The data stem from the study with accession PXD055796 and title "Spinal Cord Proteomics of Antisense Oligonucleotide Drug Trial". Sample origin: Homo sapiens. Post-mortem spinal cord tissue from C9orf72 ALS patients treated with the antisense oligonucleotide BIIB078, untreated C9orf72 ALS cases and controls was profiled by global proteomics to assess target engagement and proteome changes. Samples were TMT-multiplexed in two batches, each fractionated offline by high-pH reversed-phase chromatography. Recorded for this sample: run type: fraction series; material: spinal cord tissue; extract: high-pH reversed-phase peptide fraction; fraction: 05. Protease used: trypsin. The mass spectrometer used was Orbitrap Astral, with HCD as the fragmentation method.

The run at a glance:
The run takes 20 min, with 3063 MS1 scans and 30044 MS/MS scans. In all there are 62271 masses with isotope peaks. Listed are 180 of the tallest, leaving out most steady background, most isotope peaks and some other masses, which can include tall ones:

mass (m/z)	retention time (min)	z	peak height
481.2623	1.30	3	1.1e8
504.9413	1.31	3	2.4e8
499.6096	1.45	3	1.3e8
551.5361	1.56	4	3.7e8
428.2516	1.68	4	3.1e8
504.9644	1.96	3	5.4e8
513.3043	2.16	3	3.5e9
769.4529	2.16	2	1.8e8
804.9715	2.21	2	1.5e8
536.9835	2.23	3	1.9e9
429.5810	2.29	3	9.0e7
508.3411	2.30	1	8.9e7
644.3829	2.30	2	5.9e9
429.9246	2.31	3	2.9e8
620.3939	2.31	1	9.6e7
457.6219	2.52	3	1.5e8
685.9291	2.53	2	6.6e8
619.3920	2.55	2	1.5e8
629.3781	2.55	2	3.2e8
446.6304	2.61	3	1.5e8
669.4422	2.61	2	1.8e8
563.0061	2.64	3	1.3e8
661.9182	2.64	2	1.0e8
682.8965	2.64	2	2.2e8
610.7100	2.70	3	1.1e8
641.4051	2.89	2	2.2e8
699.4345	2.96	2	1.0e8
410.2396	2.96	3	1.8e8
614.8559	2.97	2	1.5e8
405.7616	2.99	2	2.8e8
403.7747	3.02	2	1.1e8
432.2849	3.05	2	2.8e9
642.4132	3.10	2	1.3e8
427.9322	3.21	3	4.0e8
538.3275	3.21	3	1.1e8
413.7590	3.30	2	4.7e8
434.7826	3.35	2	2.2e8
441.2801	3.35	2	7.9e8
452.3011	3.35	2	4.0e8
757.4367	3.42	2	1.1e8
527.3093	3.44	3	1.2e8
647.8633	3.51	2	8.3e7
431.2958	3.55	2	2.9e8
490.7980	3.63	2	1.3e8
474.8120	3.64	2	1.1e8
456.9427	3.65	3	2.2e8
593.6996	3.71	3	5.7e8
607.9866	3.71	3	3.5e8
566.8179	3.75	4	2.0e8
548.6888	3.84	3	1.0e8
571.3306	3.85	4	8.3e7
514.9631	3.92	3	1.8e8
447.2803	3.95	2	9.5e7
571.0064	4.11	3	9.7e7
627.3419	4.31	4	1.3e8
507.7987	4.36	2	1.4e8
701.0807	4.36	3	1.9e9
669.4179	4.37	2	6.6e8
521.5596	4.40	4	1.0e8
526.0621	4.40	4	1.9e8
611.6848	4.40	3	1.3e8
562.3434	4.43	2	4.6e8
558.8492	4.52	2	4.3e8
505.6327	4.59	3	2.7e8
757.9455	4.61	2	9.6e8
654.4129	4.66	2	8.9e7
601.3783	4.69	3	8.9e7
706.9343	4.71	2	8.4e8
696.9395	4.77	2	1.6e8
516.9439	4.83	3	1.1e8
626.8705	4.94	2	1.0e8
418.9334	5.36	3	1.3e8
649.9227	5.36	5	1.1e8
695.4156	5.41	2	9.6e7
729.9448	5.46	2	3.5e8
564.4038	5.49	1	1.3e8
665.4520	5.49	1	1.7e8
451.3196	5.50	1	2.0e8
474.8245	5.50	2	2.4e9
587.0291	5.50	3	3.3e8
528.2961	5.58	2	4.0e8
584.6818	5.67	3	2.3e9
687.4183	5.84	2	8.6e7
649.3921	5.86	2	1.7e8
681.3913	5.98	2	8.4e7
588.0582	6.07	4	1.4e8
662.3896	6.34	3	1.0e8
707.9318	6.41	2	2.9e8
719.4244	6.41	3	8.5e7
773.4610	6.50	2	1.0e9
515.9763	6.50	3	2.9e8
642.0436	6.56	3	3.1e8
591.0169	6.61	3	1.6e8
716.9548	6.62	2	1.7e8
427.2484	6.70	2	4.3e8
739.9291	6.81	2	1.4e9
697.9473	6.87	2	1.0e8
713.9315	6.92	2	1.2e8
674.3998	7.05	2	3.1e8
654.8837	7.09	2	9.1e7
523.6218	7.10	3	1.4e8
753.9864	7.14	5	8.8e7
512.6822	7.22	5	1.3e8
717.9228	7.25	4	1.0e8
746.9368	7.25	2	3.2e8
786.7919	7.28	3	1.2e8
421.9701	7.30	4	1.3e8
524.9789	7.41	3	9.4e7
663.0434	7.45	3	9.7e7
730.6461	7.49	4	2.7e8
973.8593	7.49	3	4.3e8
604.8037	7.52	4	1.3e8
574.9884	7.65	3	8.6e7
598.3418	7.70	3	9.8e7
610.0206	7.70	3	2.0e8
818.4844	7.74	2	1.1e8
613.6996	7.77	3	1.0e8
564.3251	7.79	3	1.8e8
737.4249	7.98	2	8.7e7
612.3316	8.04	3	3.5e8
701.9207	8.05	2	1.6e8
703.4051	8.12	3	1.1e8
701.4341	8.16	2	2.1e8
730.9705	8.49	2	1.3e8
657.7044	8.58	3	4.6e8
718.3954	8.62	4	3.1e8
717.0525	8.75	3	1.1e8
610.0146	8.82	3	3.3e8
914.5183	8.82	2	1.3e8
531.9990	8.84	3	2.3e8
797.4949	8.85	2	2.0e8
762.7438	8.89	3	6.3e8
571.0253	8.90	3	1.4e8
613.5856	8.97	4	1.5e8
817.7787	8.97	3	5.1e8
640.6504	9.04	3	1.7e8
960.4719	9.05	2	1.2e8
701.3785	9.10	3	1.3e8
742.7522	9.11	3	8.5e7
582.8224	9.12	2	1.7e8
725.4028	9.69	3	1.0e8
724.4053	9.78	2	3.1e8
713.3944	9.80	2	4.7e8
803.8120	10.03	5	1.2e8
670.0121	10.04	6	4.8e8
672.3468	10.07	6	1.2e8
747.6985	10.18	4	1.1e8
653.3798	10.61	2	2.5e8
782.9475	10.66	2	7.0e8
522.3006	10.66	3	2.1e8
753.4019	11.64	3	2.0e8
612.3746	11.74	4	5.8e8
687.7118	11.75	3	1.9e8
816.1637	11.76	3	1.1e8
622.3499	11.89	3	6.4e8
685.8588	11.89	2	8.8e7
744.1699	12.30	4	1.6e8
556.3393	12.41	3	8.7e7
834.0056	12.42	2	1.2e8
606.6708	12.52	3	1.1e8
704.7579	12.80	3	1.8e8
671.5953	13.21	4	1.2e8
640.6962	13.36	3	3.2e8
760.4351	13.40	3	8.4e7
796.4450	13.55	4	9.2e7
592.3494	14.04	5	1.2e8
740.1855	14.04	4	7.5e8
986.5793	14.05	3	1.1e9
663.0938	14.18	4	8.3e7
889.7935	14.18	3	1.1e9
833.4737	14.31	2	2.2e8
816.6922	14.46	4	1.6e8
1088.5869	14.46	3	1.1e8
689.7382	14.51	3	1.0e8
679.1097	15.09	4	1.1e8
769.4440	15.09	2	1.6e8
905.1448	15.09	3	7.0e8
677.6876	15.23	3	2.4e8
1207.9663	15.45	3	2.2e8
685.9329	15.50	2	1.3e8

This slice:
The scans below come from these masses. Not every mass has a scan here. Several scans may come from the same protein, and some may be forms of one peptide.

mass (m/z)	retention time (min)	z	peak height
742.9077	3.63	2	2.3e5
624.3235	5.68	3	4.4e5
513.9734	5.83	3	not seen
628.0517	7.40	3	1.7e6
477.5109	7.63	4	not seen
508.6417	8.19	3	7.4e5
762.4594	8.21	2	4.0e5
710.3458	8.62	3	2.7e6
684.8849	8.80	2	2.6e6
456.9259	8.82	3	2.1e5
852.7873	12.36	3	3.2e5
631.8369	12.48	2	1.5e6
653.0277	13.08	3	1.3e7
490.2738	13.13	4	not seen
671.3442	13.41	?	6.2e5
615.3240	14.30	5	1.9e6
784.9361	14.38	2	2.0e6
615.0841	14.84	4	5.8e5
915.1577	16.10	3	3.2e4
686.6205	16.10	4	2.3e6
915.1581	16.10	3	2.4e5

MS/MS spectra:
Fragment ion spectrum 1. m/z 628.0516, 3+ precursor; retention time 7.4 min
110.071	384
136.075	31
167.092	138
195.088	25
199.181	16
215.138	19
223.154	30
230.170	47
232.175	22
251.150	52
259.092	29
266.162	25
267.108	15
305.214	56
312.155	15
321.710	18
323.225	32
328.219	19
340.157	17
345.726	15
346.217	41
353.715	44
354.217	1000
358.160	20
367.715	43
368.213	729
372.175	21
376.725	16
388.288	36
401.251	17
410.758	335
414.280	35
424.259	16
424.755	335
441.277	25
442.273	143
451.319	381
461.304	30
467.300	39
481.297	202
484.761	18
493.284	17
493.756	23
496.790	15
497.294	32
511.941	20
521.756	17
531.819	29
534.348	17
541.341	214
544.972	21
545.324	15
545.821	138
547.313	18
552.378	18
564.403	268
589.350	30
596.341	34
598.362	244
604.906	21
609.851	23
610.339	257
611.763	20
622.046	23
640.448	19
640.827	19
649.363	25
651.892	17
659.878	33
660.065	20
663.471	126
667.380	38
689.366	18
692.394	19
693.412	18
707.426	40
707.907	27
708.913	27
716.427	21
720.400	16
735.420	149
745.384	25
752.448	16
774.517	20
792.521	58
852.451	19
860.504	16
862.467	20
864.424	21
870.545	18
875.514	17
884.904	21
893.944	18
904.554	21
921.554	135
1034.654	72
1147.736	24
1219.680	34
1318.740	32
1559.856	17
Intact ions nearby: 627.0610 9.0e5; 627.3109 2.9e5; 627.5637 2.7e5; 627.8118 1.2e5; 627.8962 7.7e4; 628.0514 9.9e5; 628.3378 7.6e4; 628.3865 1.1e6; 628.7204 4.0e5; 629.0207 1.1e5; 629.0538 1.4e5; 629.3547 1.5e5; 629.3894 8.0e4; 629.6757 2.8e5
Candidate: [TMTpro]-HVGHLLEEVLK[TMTpro] - very strong
From: D-ribitol-5-phosphate cytidylyltransferase (CRPPA, A4D126)
Fragment assignments:
b4++	368.21
immonium H	110.07
y1+	451.32
b5++	424.76
y2+	564.40
b8++	610.34
b3+	598.36
b2+	541.34
b6++	481.30
b4+	735.42
b1+	442.27
b7++	545.82
GH-CO internal	167.09
y5+	921.55
y3+	663.47
y6+	1034.65
y4+	792.52
tag ion	305.21
HL internal	251.15
a4+	707.43
a1+	414.28
b8+	1219.68
b9++	659.88
b9+	1318.74
HL-CO internal	223.15
EE internal	259.09
GH internal	195.09
y7+	1147.74
p-H2O+++	622.05
LEE internal	372.18
EEV internal	358.16

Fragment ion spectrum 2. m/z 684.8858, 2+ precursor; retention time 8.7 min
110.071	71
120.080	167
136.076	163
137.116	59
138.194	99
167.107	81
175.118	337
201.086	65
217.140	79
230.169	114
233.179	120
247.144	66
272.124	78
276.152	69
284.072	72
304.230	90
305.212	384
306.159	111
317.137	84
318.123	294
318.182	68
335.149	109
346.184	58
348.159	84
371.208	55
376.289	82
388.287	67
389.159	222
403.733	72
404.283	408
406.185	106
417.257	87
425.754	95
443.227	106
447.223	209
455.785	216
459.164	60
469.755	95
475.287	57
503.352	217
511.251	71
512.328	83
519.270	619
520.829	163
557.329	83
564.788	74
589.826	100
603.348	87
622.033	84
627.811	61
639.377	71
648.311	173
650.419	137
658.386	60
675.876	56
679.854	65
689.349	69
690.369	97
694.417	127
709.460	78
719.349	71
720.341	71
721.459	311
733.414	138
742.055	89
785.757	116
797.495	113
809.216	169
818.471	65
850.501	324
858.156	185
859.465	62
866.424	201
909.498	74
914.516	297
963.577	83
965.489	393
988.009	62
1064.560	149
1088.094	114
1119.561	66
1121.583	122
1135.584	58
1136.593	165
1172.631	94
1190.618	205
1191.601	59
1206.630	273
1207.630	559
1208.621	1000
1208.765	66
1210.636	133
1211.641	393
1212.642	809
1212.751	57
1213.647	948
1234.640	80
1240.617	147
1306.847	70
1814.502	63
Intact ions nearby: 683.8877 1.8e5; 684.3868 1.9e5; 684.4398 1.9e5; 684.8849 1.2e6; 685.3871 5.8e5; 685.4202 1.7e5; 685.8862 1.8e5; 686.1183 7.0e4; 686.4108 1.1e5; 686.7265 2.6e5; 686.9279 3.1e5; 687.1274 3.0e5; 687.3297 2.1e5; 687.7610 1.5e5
Candidate: [TMTpro]-VVFAELAC[Carbamidomethyl]R - very strong
From: ATP-binding cassette sub-family F member 1 (ABCF1, Q8NE71)
Fragment assignments:
y4+	519.27
b1+	404.28
y8+	965.49
tag ion	305.21
y1+	175.12
b5+	850.50
b4+	721.46
y2-NH3+	318.12
y3-NH3+	389.16
b2+	503.35
VFAE internal	447.22
y7+	866.42
y5+	648.31
immonium F	120.08
b3+	650.42
y2+	335.15
y3+	406.19
y2-H2O+	317.14
b6+	963.58
a1+	376.29
y6+	719.35
VFA internal	318.18
p-H2O++	675.88

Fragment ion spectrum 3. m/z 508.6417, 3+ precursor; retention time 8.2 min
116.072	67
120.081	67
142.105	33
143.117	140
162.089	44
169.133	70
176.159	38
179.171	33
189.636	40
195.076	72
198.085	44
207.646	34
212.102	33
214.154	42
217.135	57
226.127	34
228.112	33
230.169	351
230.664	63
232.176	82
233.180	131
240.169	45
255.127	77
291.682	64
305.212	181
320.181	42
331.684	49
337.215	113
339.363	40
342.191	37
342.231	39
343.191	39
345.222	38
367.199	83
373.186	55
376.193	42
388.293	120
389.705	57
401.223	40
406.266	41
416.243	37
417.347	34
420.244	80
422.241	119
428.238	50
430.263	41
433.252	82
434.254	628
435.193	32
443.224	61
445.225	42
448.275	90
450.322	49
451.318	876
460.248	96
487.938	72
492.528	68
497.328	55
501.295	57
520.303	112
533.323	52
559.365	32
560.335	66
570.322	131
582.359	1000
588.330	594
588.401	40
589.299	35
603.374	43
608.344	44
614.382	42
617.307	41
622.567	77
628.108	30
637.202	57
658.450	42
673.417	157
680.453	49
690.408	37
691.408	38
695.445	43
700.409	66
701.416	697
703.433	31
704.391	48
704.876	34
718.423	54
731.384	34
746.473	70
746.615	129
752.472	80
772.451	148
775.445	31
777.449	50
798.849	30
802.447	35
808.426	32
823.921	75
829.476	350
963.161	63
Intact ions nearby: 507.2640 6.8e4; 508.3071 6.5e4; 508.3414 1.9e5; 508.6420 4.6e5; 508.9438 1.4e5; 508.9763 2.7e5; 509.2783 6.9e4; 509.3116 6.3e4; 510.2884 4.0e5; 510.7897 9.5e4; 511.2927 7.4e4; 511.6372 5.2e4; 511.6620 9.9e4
Candidate: [TMTpro]-EPGIAGLMK[TMTpro] - very strong
From: Thymocyte nuclear protein 1 (THYN1, Q9P016)
Fragment assignments:
y2+	582.36
y1+	451.32
b4+	701.42
b1+	434.25
b3+	588.33
b6+	829.48
tag ion	305.21
a4+	673.42
b5+	772.45
b3-H2O+	570.32
y4+	752.47
a3+	560.34
y2++	291.68
y3+	695.45
a1+	406.27

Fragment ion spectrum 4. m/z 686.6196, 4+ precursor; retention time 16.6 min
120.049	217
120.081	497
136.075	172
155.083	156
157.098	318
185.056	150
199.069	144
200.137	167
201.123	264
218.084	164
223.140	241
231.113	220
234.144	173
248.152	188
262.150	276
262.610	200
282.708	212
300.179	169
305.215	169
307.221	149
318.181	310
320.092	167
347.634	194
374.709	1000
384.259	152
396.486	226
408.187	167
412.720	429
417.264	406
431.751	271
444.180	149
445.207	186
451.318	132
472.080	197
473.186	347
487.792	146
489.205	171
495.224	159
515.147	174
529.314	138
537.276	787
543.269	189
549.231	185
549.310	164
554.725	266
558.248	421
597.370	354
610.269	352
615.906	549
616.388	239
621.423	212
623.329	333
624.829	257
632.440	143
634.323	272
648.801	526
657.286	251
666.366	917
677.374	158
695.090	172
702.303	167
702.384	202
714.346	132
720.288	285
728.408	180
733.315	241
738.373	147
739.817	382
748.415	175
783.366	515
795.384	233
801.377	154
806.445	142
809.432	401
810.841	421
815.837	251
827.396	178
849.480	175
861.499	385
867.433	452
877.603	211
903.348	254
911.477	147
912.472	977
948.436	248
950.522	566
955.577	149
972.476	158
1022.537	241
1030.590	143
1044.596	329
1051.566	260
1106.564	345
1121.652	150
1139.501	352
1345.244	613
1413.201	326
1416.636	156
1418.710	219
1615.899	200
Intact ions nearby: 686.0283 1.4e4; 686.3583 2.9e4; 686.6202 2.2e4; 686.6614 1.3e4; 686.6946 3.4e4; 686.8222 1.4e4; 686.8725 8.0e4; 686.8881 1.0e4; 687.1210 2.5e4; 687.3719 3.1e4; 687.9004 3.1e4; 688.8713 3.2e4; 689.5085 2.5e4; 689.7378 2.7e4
Candidate: [TMTpro]-SLQDIIAILGM[Oxidation]DELSEEDK[TMTpro] - strong
From: ATP synthase F(1) complex subunit beta, mitochondrial (ATP5F1B, P06576)
Fragment assignments:
y4++	412.72
b5+	861.50
b4+	748.42
tag ion	305.22
y3-H2O+	677.37
y1+	451.32

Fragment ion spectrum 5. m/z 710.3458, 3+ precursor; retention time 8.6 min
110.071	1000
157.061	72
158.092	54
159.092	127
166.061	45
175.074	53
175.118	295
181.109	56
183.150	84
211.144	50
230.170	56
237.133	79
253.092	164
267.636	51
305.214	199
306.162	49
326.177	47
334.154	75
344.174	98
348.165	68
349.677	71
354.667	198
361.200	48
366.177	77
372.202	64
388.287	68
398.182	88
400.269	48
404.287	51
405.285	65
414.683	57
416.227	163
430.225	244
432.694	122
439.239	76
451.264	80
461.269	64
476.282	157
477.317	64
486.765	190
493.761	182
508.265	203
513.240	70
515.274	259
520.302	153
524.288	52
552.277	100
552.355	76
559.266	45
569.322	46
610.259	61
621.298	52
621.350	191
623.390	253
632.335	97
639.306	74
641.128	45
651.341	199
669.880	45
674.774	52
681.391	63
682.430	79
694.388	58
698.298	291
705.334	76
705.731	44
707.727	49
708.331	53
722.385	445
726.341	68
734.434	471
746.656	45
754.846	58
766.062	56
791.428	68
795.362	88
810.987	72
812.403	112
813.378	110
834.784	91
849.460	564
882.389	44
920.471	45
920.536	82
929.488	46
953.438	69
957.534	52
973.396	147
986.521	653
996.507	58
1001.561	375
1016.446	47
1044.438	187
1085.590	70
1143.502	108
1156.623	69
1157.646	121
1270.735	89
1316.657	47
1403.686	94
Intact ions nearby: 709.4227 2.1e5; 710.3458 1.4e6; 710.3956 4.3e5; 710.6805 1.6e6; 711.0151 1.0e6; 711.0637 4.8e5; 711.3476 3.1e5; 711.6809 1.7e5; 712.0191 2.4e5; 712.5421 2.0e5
Candidate: [TMTpro]-SC[Carbamidomethyl]SSSC[Carbamidomethyl]AVHDLIFWR - very strong
From: Isoform 3 of Reticulon-3 (RTN3, O95197-3) (or a close relative)
Fragment assignments:
immonium H	110.07
y7+	986.52
y6+	849.46
y5+	734.43
y1+	175.12
b10++	698.30
y3+	508.27
tag ion	305.21
y4+	621.35
b7+	1044.44
y7++	493.76
HD internal	253.09
y6-H2O++	416.23
b6+	973.40
immonium W	159.09
b5+	813.38
b8+	1143.50
b2+	552.28
y2-NH3+	344.17
y11+	1403.69
b5-H2O+	795.36
VH internal	237.13
HDL internal	366.18
FW internal	334.15
b3+	639.31
y8+	1085.59
y9+	1156.62
b4+	726.34
b11++	754.85
y1-NH3+	158.09
b4-H2O+	708.33
b3-H2O+	621.30
a2+	524.29
FW-CO internal	306.16
y2+	361.20
a7+	1016.45
y10+	1316.66

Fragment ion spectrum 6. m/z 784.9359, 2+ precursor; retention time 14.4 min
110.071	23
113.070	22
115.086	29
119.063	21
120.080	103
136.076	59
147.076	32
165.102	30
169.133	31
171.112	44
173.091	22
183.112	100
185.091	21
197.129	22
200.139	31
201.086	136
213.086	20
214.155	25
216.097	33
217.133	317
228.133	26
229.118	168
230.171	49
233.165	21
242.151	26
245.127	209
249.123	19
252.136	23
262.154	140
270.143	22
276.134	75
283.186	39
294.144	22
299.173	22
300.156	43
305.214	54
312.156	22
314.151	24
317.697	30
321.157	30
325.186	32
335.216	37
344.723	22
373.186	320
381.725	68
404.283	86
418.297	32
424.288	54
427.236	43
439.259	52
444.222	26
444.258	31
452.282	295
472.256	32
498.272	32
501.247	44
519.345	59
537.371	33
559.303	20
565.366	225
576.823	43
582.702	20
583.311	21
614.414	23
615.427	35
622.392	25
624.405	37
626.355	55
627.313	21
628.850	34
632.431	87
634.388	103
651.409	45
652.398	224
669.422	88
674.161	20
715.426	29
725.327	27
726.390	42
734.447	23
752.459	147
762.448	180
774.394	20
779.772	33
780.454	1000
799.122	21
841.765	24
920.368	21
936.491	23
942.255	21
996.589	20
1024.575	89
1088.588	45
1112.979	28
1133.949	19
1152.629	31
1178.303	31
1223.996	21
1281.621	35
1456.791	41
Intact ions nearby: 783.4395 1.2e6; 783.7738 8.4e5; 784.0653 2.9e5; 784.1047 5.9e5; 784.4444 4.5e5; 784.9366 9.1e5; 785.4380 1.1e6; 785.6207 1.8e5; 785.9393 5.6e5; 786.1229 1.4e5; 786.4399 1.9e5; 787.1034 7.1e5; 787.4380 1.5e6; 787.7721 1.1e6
Candidate: [TMTpro]-FLSQPFQVAEV - very strong
From: ATP synthase F(1) complex subunit beta, mitochondrial (ATP5F1B, P06576)
Fragment assignments:
b4+	780.45
QPF internal	373.19
b1+	452.28
b2+	565.37
b3+	652.40
b4-H2O+	762.45
y2-H2O+	229.12
a4+	752.46
b3-H2O+	634.39
immonium F	120.08
b6+	1024.58
tag ion	305.21
a1+	424.29
QPFQ internal	501.25
y3-H2O+	300.16
a3+	624.41
a2+	537.37
PFQV internal	472.26
b7+	1152.63
QVA internal	299.17

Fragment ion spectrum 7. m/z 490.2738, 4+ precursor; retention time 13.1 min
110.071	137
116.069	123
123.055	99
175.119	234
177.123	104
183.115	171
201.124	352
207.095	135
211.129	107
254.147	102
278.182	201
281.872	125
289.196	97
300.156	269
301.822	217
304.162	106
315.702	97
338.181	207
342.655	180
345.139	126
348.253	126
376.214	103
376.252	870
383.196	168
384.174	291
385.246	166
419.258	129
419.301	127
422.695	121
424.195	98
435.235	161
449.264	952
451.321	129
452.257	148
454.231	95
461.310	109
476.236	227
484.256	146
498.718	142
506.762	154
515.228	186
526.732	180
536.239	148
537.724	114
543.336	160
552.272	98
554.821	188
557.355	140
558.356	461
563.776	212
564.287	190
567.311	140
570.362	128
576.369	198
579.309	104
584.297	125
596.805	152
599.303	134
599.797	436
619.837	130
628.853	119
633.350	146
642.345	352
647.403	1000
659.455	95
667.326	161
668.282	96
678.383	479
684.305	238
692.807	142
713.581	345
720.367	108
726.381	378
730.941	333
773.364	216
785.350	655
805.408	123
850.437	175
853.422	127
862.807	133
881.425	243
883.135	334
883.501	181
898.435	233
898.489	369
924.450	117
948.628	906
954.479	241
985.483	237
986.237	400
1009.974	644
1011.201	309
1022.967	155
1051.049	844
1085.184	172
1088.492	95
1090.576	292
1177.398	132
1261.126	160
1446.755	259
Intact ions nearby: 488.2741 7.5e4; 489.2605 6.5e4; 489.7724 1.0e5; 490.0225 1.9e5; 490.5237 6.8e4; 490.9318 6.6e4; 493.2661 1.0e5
Candidate: [TMTpro]-ALSAIADLLTNEHER with an M+1 precursor - very strong
From: Catenin delta-1 (CTNND1, O60716)
Fragment assignments:
b4+	647.40
b1+	376.25
y6+	785.35
b3-H2O+	558.36
y6-H2O++	384.17
y7+++	300.16
y5+	684.31
y1+	175.12
y7+	898.44
y9++	563.78
b3+	576.37
y5++	342.66
LSAI internal	385.25
immonium H	110.07
y10++	599.30
TNE internal	345.14
a1+	348.25
y2+	304.16
y3-NH3+	424.20

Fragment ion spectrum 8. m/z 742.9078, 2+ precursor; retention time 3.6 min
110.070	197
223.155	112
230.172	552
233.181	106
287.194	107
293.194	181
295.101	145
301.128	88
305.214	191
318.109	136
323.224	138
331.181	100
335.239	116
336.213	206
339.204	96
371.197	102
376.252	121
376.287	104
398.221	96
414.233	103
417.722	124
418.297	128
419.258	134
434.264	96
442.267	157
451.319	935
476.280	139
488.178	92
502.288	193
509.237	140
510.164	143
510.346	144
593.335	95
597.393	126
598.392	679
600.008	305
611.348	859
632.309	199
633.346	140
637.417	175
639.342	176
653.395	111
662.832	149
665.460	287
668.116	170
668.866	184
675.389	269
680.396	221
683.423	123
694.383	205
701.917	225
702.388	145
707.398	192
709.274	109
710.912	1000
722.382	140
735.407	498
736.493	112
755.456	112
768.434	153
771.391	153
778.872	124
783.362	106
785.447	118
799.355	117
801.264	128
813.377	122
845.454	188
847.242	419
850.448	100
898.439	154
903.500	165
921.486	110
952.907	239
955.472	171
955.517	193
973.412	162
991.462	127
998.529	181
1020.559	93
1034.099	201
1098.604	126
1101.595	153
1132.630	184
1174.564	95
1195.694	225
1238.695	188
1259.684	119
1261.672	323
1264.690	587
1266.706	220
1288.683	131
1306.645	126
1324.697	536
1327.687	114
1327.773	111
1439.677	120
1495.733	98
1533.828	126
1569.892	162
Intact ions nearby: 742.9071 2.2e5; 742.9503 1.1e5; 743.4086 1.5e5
Candidate: [TMTpro]-GNYM[Oxidation]TFK[TMTpro] - very weak
From: ATP-binding cassette sub-family F member 1 (ABCF1, Q8NE71), if the peptide is right
Fragment assignments:
p-CH4SO++	710.91
y1+	451.32
a3+	611.35
y2+	598.39
tag ion	305.21
b3+	639.34
b4-CH4SO+	722.38
b2+	476.28

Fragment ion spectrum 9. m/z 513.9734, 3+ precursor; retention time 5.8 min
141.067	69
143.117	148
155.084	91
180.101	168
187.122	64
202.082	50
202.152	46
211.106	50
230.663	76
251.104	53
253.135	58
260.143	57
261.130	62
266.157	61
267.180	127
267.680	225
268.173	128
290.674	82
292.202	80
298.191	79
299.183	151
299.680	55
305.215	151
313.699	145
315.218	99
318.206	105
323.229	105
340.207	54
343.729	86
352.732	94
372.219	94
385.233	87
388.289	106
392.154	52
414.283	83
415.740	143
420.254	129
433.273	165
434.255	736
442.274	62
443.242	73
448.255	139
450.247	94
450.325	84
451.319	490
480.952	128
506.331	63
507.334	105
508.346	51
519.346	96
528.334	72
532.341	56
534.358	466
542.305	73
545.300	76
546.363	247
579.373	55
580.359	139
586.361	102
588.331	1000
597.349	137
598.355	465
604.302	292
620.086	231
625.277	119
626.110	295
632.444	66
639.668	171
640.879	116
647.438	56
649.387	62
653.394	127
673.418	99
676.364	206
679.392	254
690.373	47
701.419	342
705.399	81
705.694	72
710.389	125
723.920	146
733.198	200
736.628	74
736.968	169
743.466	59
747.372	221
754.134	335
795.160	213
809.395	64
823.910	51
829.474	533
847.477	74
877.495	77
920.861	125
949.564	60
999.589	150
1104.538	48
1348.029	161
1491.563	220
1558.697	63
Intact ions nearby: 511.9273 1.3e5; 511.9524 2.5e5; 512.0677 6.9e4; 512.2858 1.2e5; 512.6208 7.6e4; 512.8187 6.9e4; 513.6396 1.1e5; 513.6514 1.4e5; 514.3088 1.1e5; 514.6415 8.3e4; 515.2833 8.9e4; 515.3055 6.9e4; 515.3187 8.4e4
Against scan 3, the neutral mass is about 16.00 Da heavier. Recurring here: that scan's b1+, b3+, b4+, b6+ and y1+. Shifted by that mass, divided by the ion's charge: scan 3's y2+ to 598.36, y2++ to 299.68.
Candidate: [TMTpro]-EPGIAGLM[Oxidation]K[TMTpro] - very strong
From: Thymocyte nuclear protein 1 (THYN1, Q9P016)
Fragment assignments:
b3+	588.33
b1+	434.26
b6+	829.47
y1+	451.32
y2-CH4SO+	534.36
y2+	598.36
b4+	701.42
y2-CH4SO++	267.68
tag ion	305.22
y5++	420.25
a4+	673.42
y3-CH4SO+	647.44
y2++	299.68

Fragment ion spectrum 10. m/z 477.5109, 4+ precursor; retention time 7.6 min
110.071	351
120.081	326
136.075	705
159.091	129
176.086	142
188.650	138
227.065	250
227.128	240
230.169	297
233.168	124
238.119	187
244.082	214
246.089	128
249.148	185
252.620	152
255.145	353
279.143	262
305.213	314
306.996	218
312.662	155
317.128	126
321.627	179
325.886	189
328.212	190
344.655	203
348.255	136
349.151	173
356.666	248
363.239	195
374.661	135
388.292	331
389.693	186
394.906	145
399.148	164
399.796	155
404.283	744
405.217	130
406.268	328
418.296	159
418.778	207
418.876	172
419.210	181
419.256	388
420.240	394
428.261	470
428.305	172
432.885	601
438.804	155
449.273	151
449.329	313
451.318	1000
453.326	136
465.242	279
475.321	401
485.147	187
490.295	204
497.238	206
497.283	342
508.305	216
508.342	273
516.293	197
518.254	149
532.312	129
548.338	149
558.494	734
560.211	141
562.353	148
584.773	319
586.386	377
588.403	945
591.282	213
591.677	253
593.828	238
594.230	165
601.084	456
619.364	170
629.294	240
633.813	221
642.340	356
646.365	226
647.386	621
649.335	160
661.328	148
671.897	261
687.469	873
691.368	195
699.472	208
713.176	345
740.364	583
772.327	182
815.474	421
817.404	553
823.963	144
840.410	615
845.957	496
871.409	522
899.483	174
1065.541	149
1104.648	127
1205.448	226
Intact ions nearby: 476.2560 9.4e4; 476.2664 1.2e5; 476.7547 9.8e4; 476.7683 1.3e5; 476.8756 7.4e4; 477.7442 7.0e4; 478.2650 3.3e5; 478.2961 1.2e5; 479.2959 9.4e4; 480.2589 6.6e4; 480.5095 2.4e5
Candidate: [TMTpro]-VALVYGQMNEPPGAR with an M+1 precursor - very strong
From: ATP synthase F(1) complex subunit beta, mitochondrial (ATP5F1B, P06576)
Fragment assignments:
b3+	588.40
b4+	687.47
b1+	404.28
immonium Y	136.08
y7+	740.36
y8+	871.41
b2+	475.32
y5+	497.28
tag ion	305.21
y5++	249.15

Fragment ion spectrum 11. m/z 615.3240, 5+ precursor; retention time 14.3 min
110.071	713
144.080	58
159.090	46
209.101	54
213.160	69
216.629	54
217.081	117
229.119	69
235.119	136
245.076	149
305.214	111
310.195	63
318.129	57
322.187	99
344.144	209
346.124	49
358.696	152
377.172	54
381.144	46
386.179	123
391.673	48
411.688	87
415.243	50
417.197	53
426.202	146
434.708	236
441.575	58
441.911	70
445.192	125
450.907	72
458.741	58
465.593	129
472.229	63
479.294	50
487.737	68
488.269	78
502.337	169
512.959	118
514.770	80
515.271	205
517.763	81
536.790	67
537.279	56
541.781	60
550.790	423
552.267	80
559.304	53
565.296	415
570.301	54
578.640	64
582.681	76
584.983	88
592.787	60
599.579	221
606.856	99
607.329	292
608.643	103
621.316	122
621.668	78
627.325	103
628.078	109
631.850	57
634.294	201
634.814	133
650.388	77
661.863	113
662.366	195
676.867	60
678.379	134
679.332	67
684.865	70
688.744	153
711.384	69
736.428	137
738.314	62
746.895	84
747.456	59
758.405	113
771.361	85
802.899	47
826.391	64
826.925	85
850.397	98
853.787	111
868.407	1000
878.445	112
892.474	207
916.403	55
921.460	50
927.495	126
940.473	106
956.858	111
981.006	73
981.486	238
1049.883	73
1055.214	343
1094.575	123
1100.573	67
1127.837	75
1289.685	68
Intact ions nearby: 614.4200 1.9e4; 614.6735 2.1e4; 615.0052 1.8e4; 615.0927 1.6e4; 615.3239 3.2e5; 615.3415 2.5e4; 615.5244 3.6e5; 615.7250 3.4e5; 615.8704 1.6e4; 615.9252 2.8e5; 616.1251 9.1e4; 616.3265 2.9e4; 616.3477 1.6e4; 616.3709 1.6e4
Candidate: [TMTpro]-MEIVDHALHALTDEVIIPHSGWER - very strong
From: Catenin delta-1 (CTNND1, O60716)
Fragment assignments:
y7+	868.41
immonium H	110.07
b7++	550.79
b2+	565.30
b8++	607.33
y8+	981.49
y7++	434.71
DEV internal	344.14
b5+	892.47
b6++	515.27
y5+	634.29
DE internal	245.08
PH internal	235.12
b3+	678.38
TDEV internal	445.19
y9+	1094.58
y6++	386.18
TD internal	217.08
tag ion	305.21
b14++	940.47
b14+++	627.33
HAL internal	322.19
y7-H2O+	850.40
y6+	771.36
a3+	650.39
b15-H2O++	981.01
b9+++	450.91
y11+++ isotope	441.91
IV internal	213.16
EV internal	229.12
b10++	711.38
b7+	1100.57
y3-H2O+	472.23
b7-H2O++	541.78
y11+++	441.58
y6-H2O++	377.17
HA internal	209.10
y16-H2O++	921.46
TDE internal	346.12
immonium W	159.09

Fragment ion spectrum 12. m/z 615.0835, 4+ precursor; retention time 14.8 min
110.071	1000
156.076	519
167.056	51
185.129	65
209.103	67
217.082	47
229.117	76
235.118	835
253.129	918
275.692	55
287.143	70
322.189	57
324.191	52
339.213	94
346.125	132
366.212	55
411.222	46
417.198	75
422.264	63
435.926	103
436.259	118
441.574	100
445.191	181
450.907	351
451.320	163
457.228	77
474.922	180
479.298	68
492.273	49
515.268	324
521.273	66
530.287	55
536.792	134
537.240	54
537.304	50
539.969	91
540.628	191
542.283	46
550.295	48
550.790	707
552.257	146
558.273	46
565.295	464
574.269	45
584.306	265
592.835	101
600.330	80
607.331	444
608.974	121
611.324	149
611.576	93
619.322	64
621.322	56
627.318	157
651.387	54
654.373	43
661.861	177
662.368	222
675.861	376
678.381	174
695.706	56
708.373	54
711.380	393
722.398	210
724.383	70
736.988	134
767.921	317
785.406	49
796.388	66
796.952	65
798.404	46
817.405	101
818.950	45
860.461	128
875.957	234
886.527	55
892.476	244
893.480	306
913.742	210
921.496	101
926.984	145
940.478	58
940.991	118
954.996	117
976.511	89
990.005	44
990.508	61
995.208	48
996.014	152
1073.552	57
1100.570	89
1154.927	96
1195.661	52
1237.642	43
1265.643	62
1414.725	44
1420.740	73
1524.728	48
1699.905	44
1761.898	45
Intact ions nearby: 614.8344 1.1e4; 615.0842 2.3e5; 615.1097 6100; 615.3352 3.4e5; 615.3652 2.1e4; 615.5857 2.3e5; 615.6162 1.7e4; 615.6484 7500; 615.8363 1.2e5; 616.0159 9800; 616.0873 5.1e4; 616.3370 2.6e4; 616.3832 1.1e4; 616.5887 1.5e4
Against scan 11, the neutral mass is about 615.28 Da lighter. The peaks in common include that scan's b6++, b7+, b7++, b8++, b9+++, b10++, b14++ and b14+++. Shifted by that mass: that scan's y7+ to 253.13 (y2+ here), y8+ to 366.21 (y3+ here), y9+ to 479.30 (y4+ here).
Candidate: [TMTpro]-MEIVDHALHALTDEVIIPH - very strong
From: Catenin delta-1 (CTNND1, O60716)
Fragment assignments:
immonium H	110.07
y2+	253.13
y2-H2O+	235.12
b7++	550.79
y1+	156.08
b2+	565.30
b8++	607.33
b10++	711.38
b9++	675.86
b9+++	450.91
b6++	515.27
b11++	767.92
b13+++	584.31
b5+	892.48
b13++	875.96
TDEV internal	445.19
b3+	678.38
b14+++	627.32
TDE internal	346.13
b1+	436.26
b7+	1100.57
EIVD internal	457.23
EV internal	229.12
y4+	479.30
HA internal	209.10
AL internal	185.13
b15++ isotope	990.51
b14++	940.48
HAL internal	322.19
y3+	366.21
a2+	537.30
TD internal	217.08
b15++	990.01

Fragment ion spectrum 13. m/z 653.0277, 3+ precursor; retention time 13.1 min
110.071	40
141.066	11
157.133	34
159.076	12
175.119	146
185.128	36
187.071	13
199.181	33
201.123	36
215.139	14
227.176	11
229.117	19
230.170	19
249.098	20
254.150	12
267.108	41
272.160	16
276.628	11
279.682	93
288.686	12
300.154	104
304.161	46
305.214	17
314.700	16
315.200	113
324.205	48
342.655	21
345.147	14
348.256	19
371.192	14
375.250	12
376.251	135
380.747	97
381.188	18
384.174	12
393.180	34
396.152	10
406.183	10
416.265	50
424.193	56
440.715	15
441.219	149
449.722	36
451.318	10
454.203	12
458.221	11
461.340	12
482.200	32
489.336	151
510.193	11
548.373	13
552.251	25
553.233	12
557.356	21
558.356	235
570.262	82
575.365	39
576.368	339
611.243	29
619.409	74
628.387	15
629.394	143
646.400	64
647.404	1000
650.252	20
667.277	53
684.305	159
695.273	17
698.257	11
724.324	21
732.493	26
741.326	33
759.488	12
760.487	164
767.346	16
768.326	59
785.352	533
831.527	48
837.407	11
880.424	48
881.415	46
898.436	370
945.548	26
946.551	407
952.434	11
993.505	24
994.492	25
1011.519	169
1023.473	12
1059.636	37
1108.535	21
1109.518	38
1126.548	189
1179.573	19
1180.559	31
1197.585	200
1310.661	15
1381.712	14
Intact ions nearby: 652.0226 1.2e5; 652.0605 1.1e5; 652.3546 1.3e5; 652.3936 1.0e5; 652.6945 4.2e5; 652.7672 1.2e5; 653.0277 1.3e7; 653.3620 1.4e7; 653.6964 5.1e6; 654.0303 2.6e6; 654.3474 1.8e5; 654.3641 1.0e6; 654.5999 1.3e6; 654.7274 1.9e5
Candidate: [TMTpro]-ALSAIADLLTNEHER - very strong
From: Catenin delta-1 (CTNND1, O60716)
Fragment assignments:
b4+	647.40
y6+	785.35
b7+	946.55
y7+	898.44
b3+	576.37
b3-H2O+	558.36
y10+	1197.59
y9+	1126.55
y8+	1011.52
b5+	760.49
y5+	684.31
b2+	489.34
y3+	441.22
y1+	175.12
b4-H2O+	629.39
b1+	376.25
IAD internal	300.15
y4+	570.26
a4+	619.41
y6-NH3+	768.33
y3-NH3+	424.19
y5-NH3+	667.28
y7-H2O+	880.42
b6+	831.53
y2+	304.16
y7-NH3+	881.42
EH internal	267.11
immonium H	110.07
y9-NH3+	1109.52
b8+	1059.64
LS internal	201.12
y7++	449.72
AI internal	185.13
AI-CO internal	157.13
y6++	393.18
LL-CO internal	199.18
TNEH internal	482.20
y10-NH3+	1180.56
a5+	732.49
y8-NH3+	994.49
y4-H2O+	552.25
y8-H2O+	993.51
y5++	342.66
y9-H2O+	1108.54
EH-H2O internal	249.10
a1+	348.26
DL internal	229.12
y10-H2O+	1179.57
tag ion	305.21
LSA internal	272.16
y6-H2O+	767.35
y7-H2O++	440.72
y11+	1310.66
y12+	1381.71
LT internal	215.14
AIAD internal	371.19
AD internal	187.07
a3+	548.37
SA internal	159.08
a2+	461.34
LSA-H2O internal	254.15
y4-NH3+	553.23
y6-H2O++	384.17
LL internal	227.18
LTNE internal	458.22
y4-H2O++	276.63
SA-H2O internal	141.07
NEHE internal	510.19
EHE internal	396.15

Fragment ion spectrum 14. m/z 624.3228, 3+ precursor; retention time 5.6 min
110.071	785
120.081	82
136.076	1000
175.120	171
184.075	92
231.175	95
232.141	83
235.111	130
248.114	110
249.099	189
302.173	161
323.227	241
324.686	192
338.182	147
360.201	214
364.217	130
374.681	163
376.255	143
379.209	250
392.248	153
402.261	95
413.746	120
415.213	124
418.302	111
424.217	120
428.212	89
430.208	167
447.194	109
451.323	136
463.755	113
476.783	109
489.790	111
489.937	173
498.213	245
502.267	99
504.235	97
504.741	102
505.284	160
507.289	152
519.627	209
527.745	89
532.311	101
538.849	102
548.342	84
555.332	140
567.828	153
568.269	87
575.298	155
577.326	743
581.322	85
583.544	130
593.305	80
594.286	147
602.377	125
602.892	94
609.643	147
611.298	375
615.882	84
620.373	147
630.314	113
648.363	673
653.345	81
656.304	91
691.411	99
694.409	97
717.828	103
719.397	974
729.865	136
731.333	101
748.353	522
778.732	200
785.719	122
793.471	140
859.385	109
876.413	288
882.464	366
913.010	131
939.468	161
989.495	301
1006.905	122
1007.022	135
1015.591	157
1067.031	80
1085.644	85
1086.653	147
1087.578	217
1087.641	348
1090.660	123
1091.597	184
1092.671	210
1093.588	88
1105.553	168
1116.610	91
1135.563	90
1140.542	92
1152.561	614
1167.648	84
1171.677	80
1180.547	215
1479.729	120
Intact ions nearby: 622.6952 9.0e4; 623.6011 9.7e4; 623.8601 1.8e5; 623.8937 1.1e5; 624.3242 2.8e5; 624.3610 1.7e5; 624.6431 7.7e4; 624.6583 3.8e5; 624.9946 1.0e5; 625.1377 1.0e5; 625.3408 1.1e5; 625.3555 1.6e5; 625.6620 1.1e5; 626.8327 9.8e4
Candidate: [TMTpro]-SNAAAYLQHLC[Carbamidomethyl]YR - very strong
From: Catenin delta-1 (CTNND1, O60716)
Fragment assignments:
immonium Y	136.08
b5+	719.40
immonium H	110.07
b3+	577.33
b4+	648.36
y8+	1152.56
y5+	748.35
y4+	611.30
b6+	882.46
y7+	989.50
y6+	876.41
LQH internal	379.21
y3+	498.21
y1+	175.12
y5++	374.68
b1+	392.25
a4+	620.37
y2+	338.18
y12+	1479.73
y6-NH3+	859.39
y5-NH3+	731.33
y8-NH3++	568.27

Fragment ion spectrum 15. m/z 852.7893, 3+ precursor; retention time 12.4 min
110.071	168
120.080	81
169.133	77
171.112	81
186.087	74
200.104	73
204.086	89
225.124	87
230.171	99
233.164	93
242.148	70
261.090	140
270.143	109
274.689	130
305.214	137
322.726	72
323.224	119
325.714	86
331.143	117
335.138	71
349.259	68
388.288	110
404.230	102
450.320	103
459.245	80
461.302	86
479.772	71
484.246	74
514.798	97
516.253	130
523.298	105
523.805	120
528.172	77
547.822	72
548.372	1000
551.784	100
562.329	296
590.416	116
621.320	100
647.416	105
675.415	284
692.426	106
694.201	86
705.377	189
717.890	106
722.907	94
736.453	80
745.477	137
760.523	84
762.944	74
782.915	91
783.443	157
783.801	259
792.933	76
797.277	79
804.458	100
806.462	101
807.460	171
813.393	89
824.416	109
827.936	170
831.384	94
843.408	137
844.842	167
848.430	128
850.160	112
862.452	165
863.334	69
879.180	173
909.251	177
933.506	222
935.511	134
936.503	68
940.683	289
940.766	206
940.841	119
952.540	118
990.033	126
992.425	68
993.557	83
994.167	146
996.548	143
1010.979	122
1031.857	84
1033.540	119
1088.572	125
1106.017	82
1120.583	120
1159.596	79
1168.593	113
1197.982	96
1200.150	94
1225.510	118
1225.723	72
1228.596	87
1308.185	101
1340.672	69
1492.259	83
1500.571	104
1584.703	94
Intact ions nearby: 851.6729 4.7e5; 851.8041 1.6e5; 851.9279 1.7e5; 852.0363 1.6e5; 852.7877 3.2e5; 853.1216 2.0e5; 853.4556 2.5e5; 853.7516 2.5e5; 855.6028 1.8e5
Candidate: [TMTpro]-WALMEGQMAQLQESTPK[TMTpro] - very strong
From: Protein FAM234B (FAM234B, A2RU67)
Fragment assignments:
y2+	548.37
b2+	562.33
b3+	675.42
tag ion	305.21
b5+	935.51
y2++	274.69
b7+	1120.58
y16++	1033.54
QMA internal	331.14
a3+	647.42
b4+	806.46
y11++	782.92
y6+	993.56
y4+	736.45

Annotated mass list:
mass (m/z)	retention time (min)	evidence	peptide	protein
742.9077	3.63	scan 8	[TMTpro]-GNYM[Oxidation]TFK[TMTpro] (only a guess)	ABCF1, if the peptide is right
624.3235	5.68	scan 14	[TMTpro]-SNAAAYLQHLC[Carbamidomethyl]YR	CTNND1
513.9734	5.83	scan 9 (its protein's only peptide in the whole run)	[TMTpro]-EPGIAGLM[Oxidation]K[TMTpro]	THYN1 (rests on one peptide)
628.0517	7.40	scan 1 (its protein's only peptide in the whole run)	[TMTpro]-HVGHLLEEVLK[TMTpro]	CRPPA (rests on one peptide)
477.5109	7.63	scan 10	[TMTpro]-VALVYGQMNEPPGAR with an M+1 precursor	ATP5F1B
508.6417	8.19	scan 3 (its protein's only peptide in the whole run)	[TMTpro]-EPGIAGLMK[TMTpro]	THYN1 (rests on one peptide)
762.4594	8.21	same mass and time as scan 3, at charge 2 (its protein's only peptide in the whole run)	[TMTpro]-EPGIAGLMK[TMTpro]	THYN1 (rests on one peptide)
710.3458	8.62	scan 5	[TMTpro]-SC[Carbamidomethyl]SSSC[Carbamidomethyl]AVHDLIFWR	RTN3 (or a close relative)
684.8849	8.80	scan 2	[TMTpro]-VVFAELAC[Carbamidomethyl]R	ABCF1
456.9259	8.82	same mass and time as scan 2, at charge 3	[TMTpro]-VVFAELAC[Carbamidomethyl]R	ABCF1
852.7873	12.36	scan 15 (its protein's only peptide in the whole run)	[TMTpro]-WALMEGQMAQLQESTPK[TMTpro]	FAM234B (rests on one peptide)
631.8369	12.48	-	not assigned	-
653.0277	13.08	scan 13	[TMTpro]-ALSAIADLLTNEHER	CTNND1
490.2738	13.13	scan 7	[TMTpro]-ALSAIADLLTNEHER with an M+1 precursor	CTNND1
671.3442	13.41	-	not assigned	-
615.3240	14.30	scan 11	[TMTpro]-MEIVDHALHALTDEVIIPHSGWER	CTNND1
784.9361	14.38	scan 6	[TMTpro]-FLSQPFQVAEV	ATP5F1B
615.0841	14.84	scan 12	[TMTpro]-MEIVDHALHALTDEVIIPH	CTNND1
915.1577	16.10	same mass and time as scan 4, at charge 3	[TMTpro]-SLQDIIAILGM[Oxidation]DELSEEDK[TMTpro]	ATP5F1B
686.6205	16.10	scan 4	[TMTpro]-SLQDIIAILGM[Oxidation]DELSEEDK[TMTpro]	ATP5F1B
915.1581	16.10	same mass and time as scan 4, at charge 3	[TMTpro]-SLQDIIAILGM[Oxidation]DELSEEDK[TMTpro]	ATP5F1B

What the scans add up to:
- Scans 4, 6 and 10: 3 peptides of ATP synthase F(1) complex subunit beta, mitochondrial (ATP5F1B, P06576). These scans cover residues 265-279, 433-451 and 463-473 of its 529 residues.
- Scans 7, 11, 12, 13 and 14: 4 peptides of Catenin delta-1 (CTNND1, O60716). These scans cover residues 384-396, 487-510 and 711-725 of its 968 residues.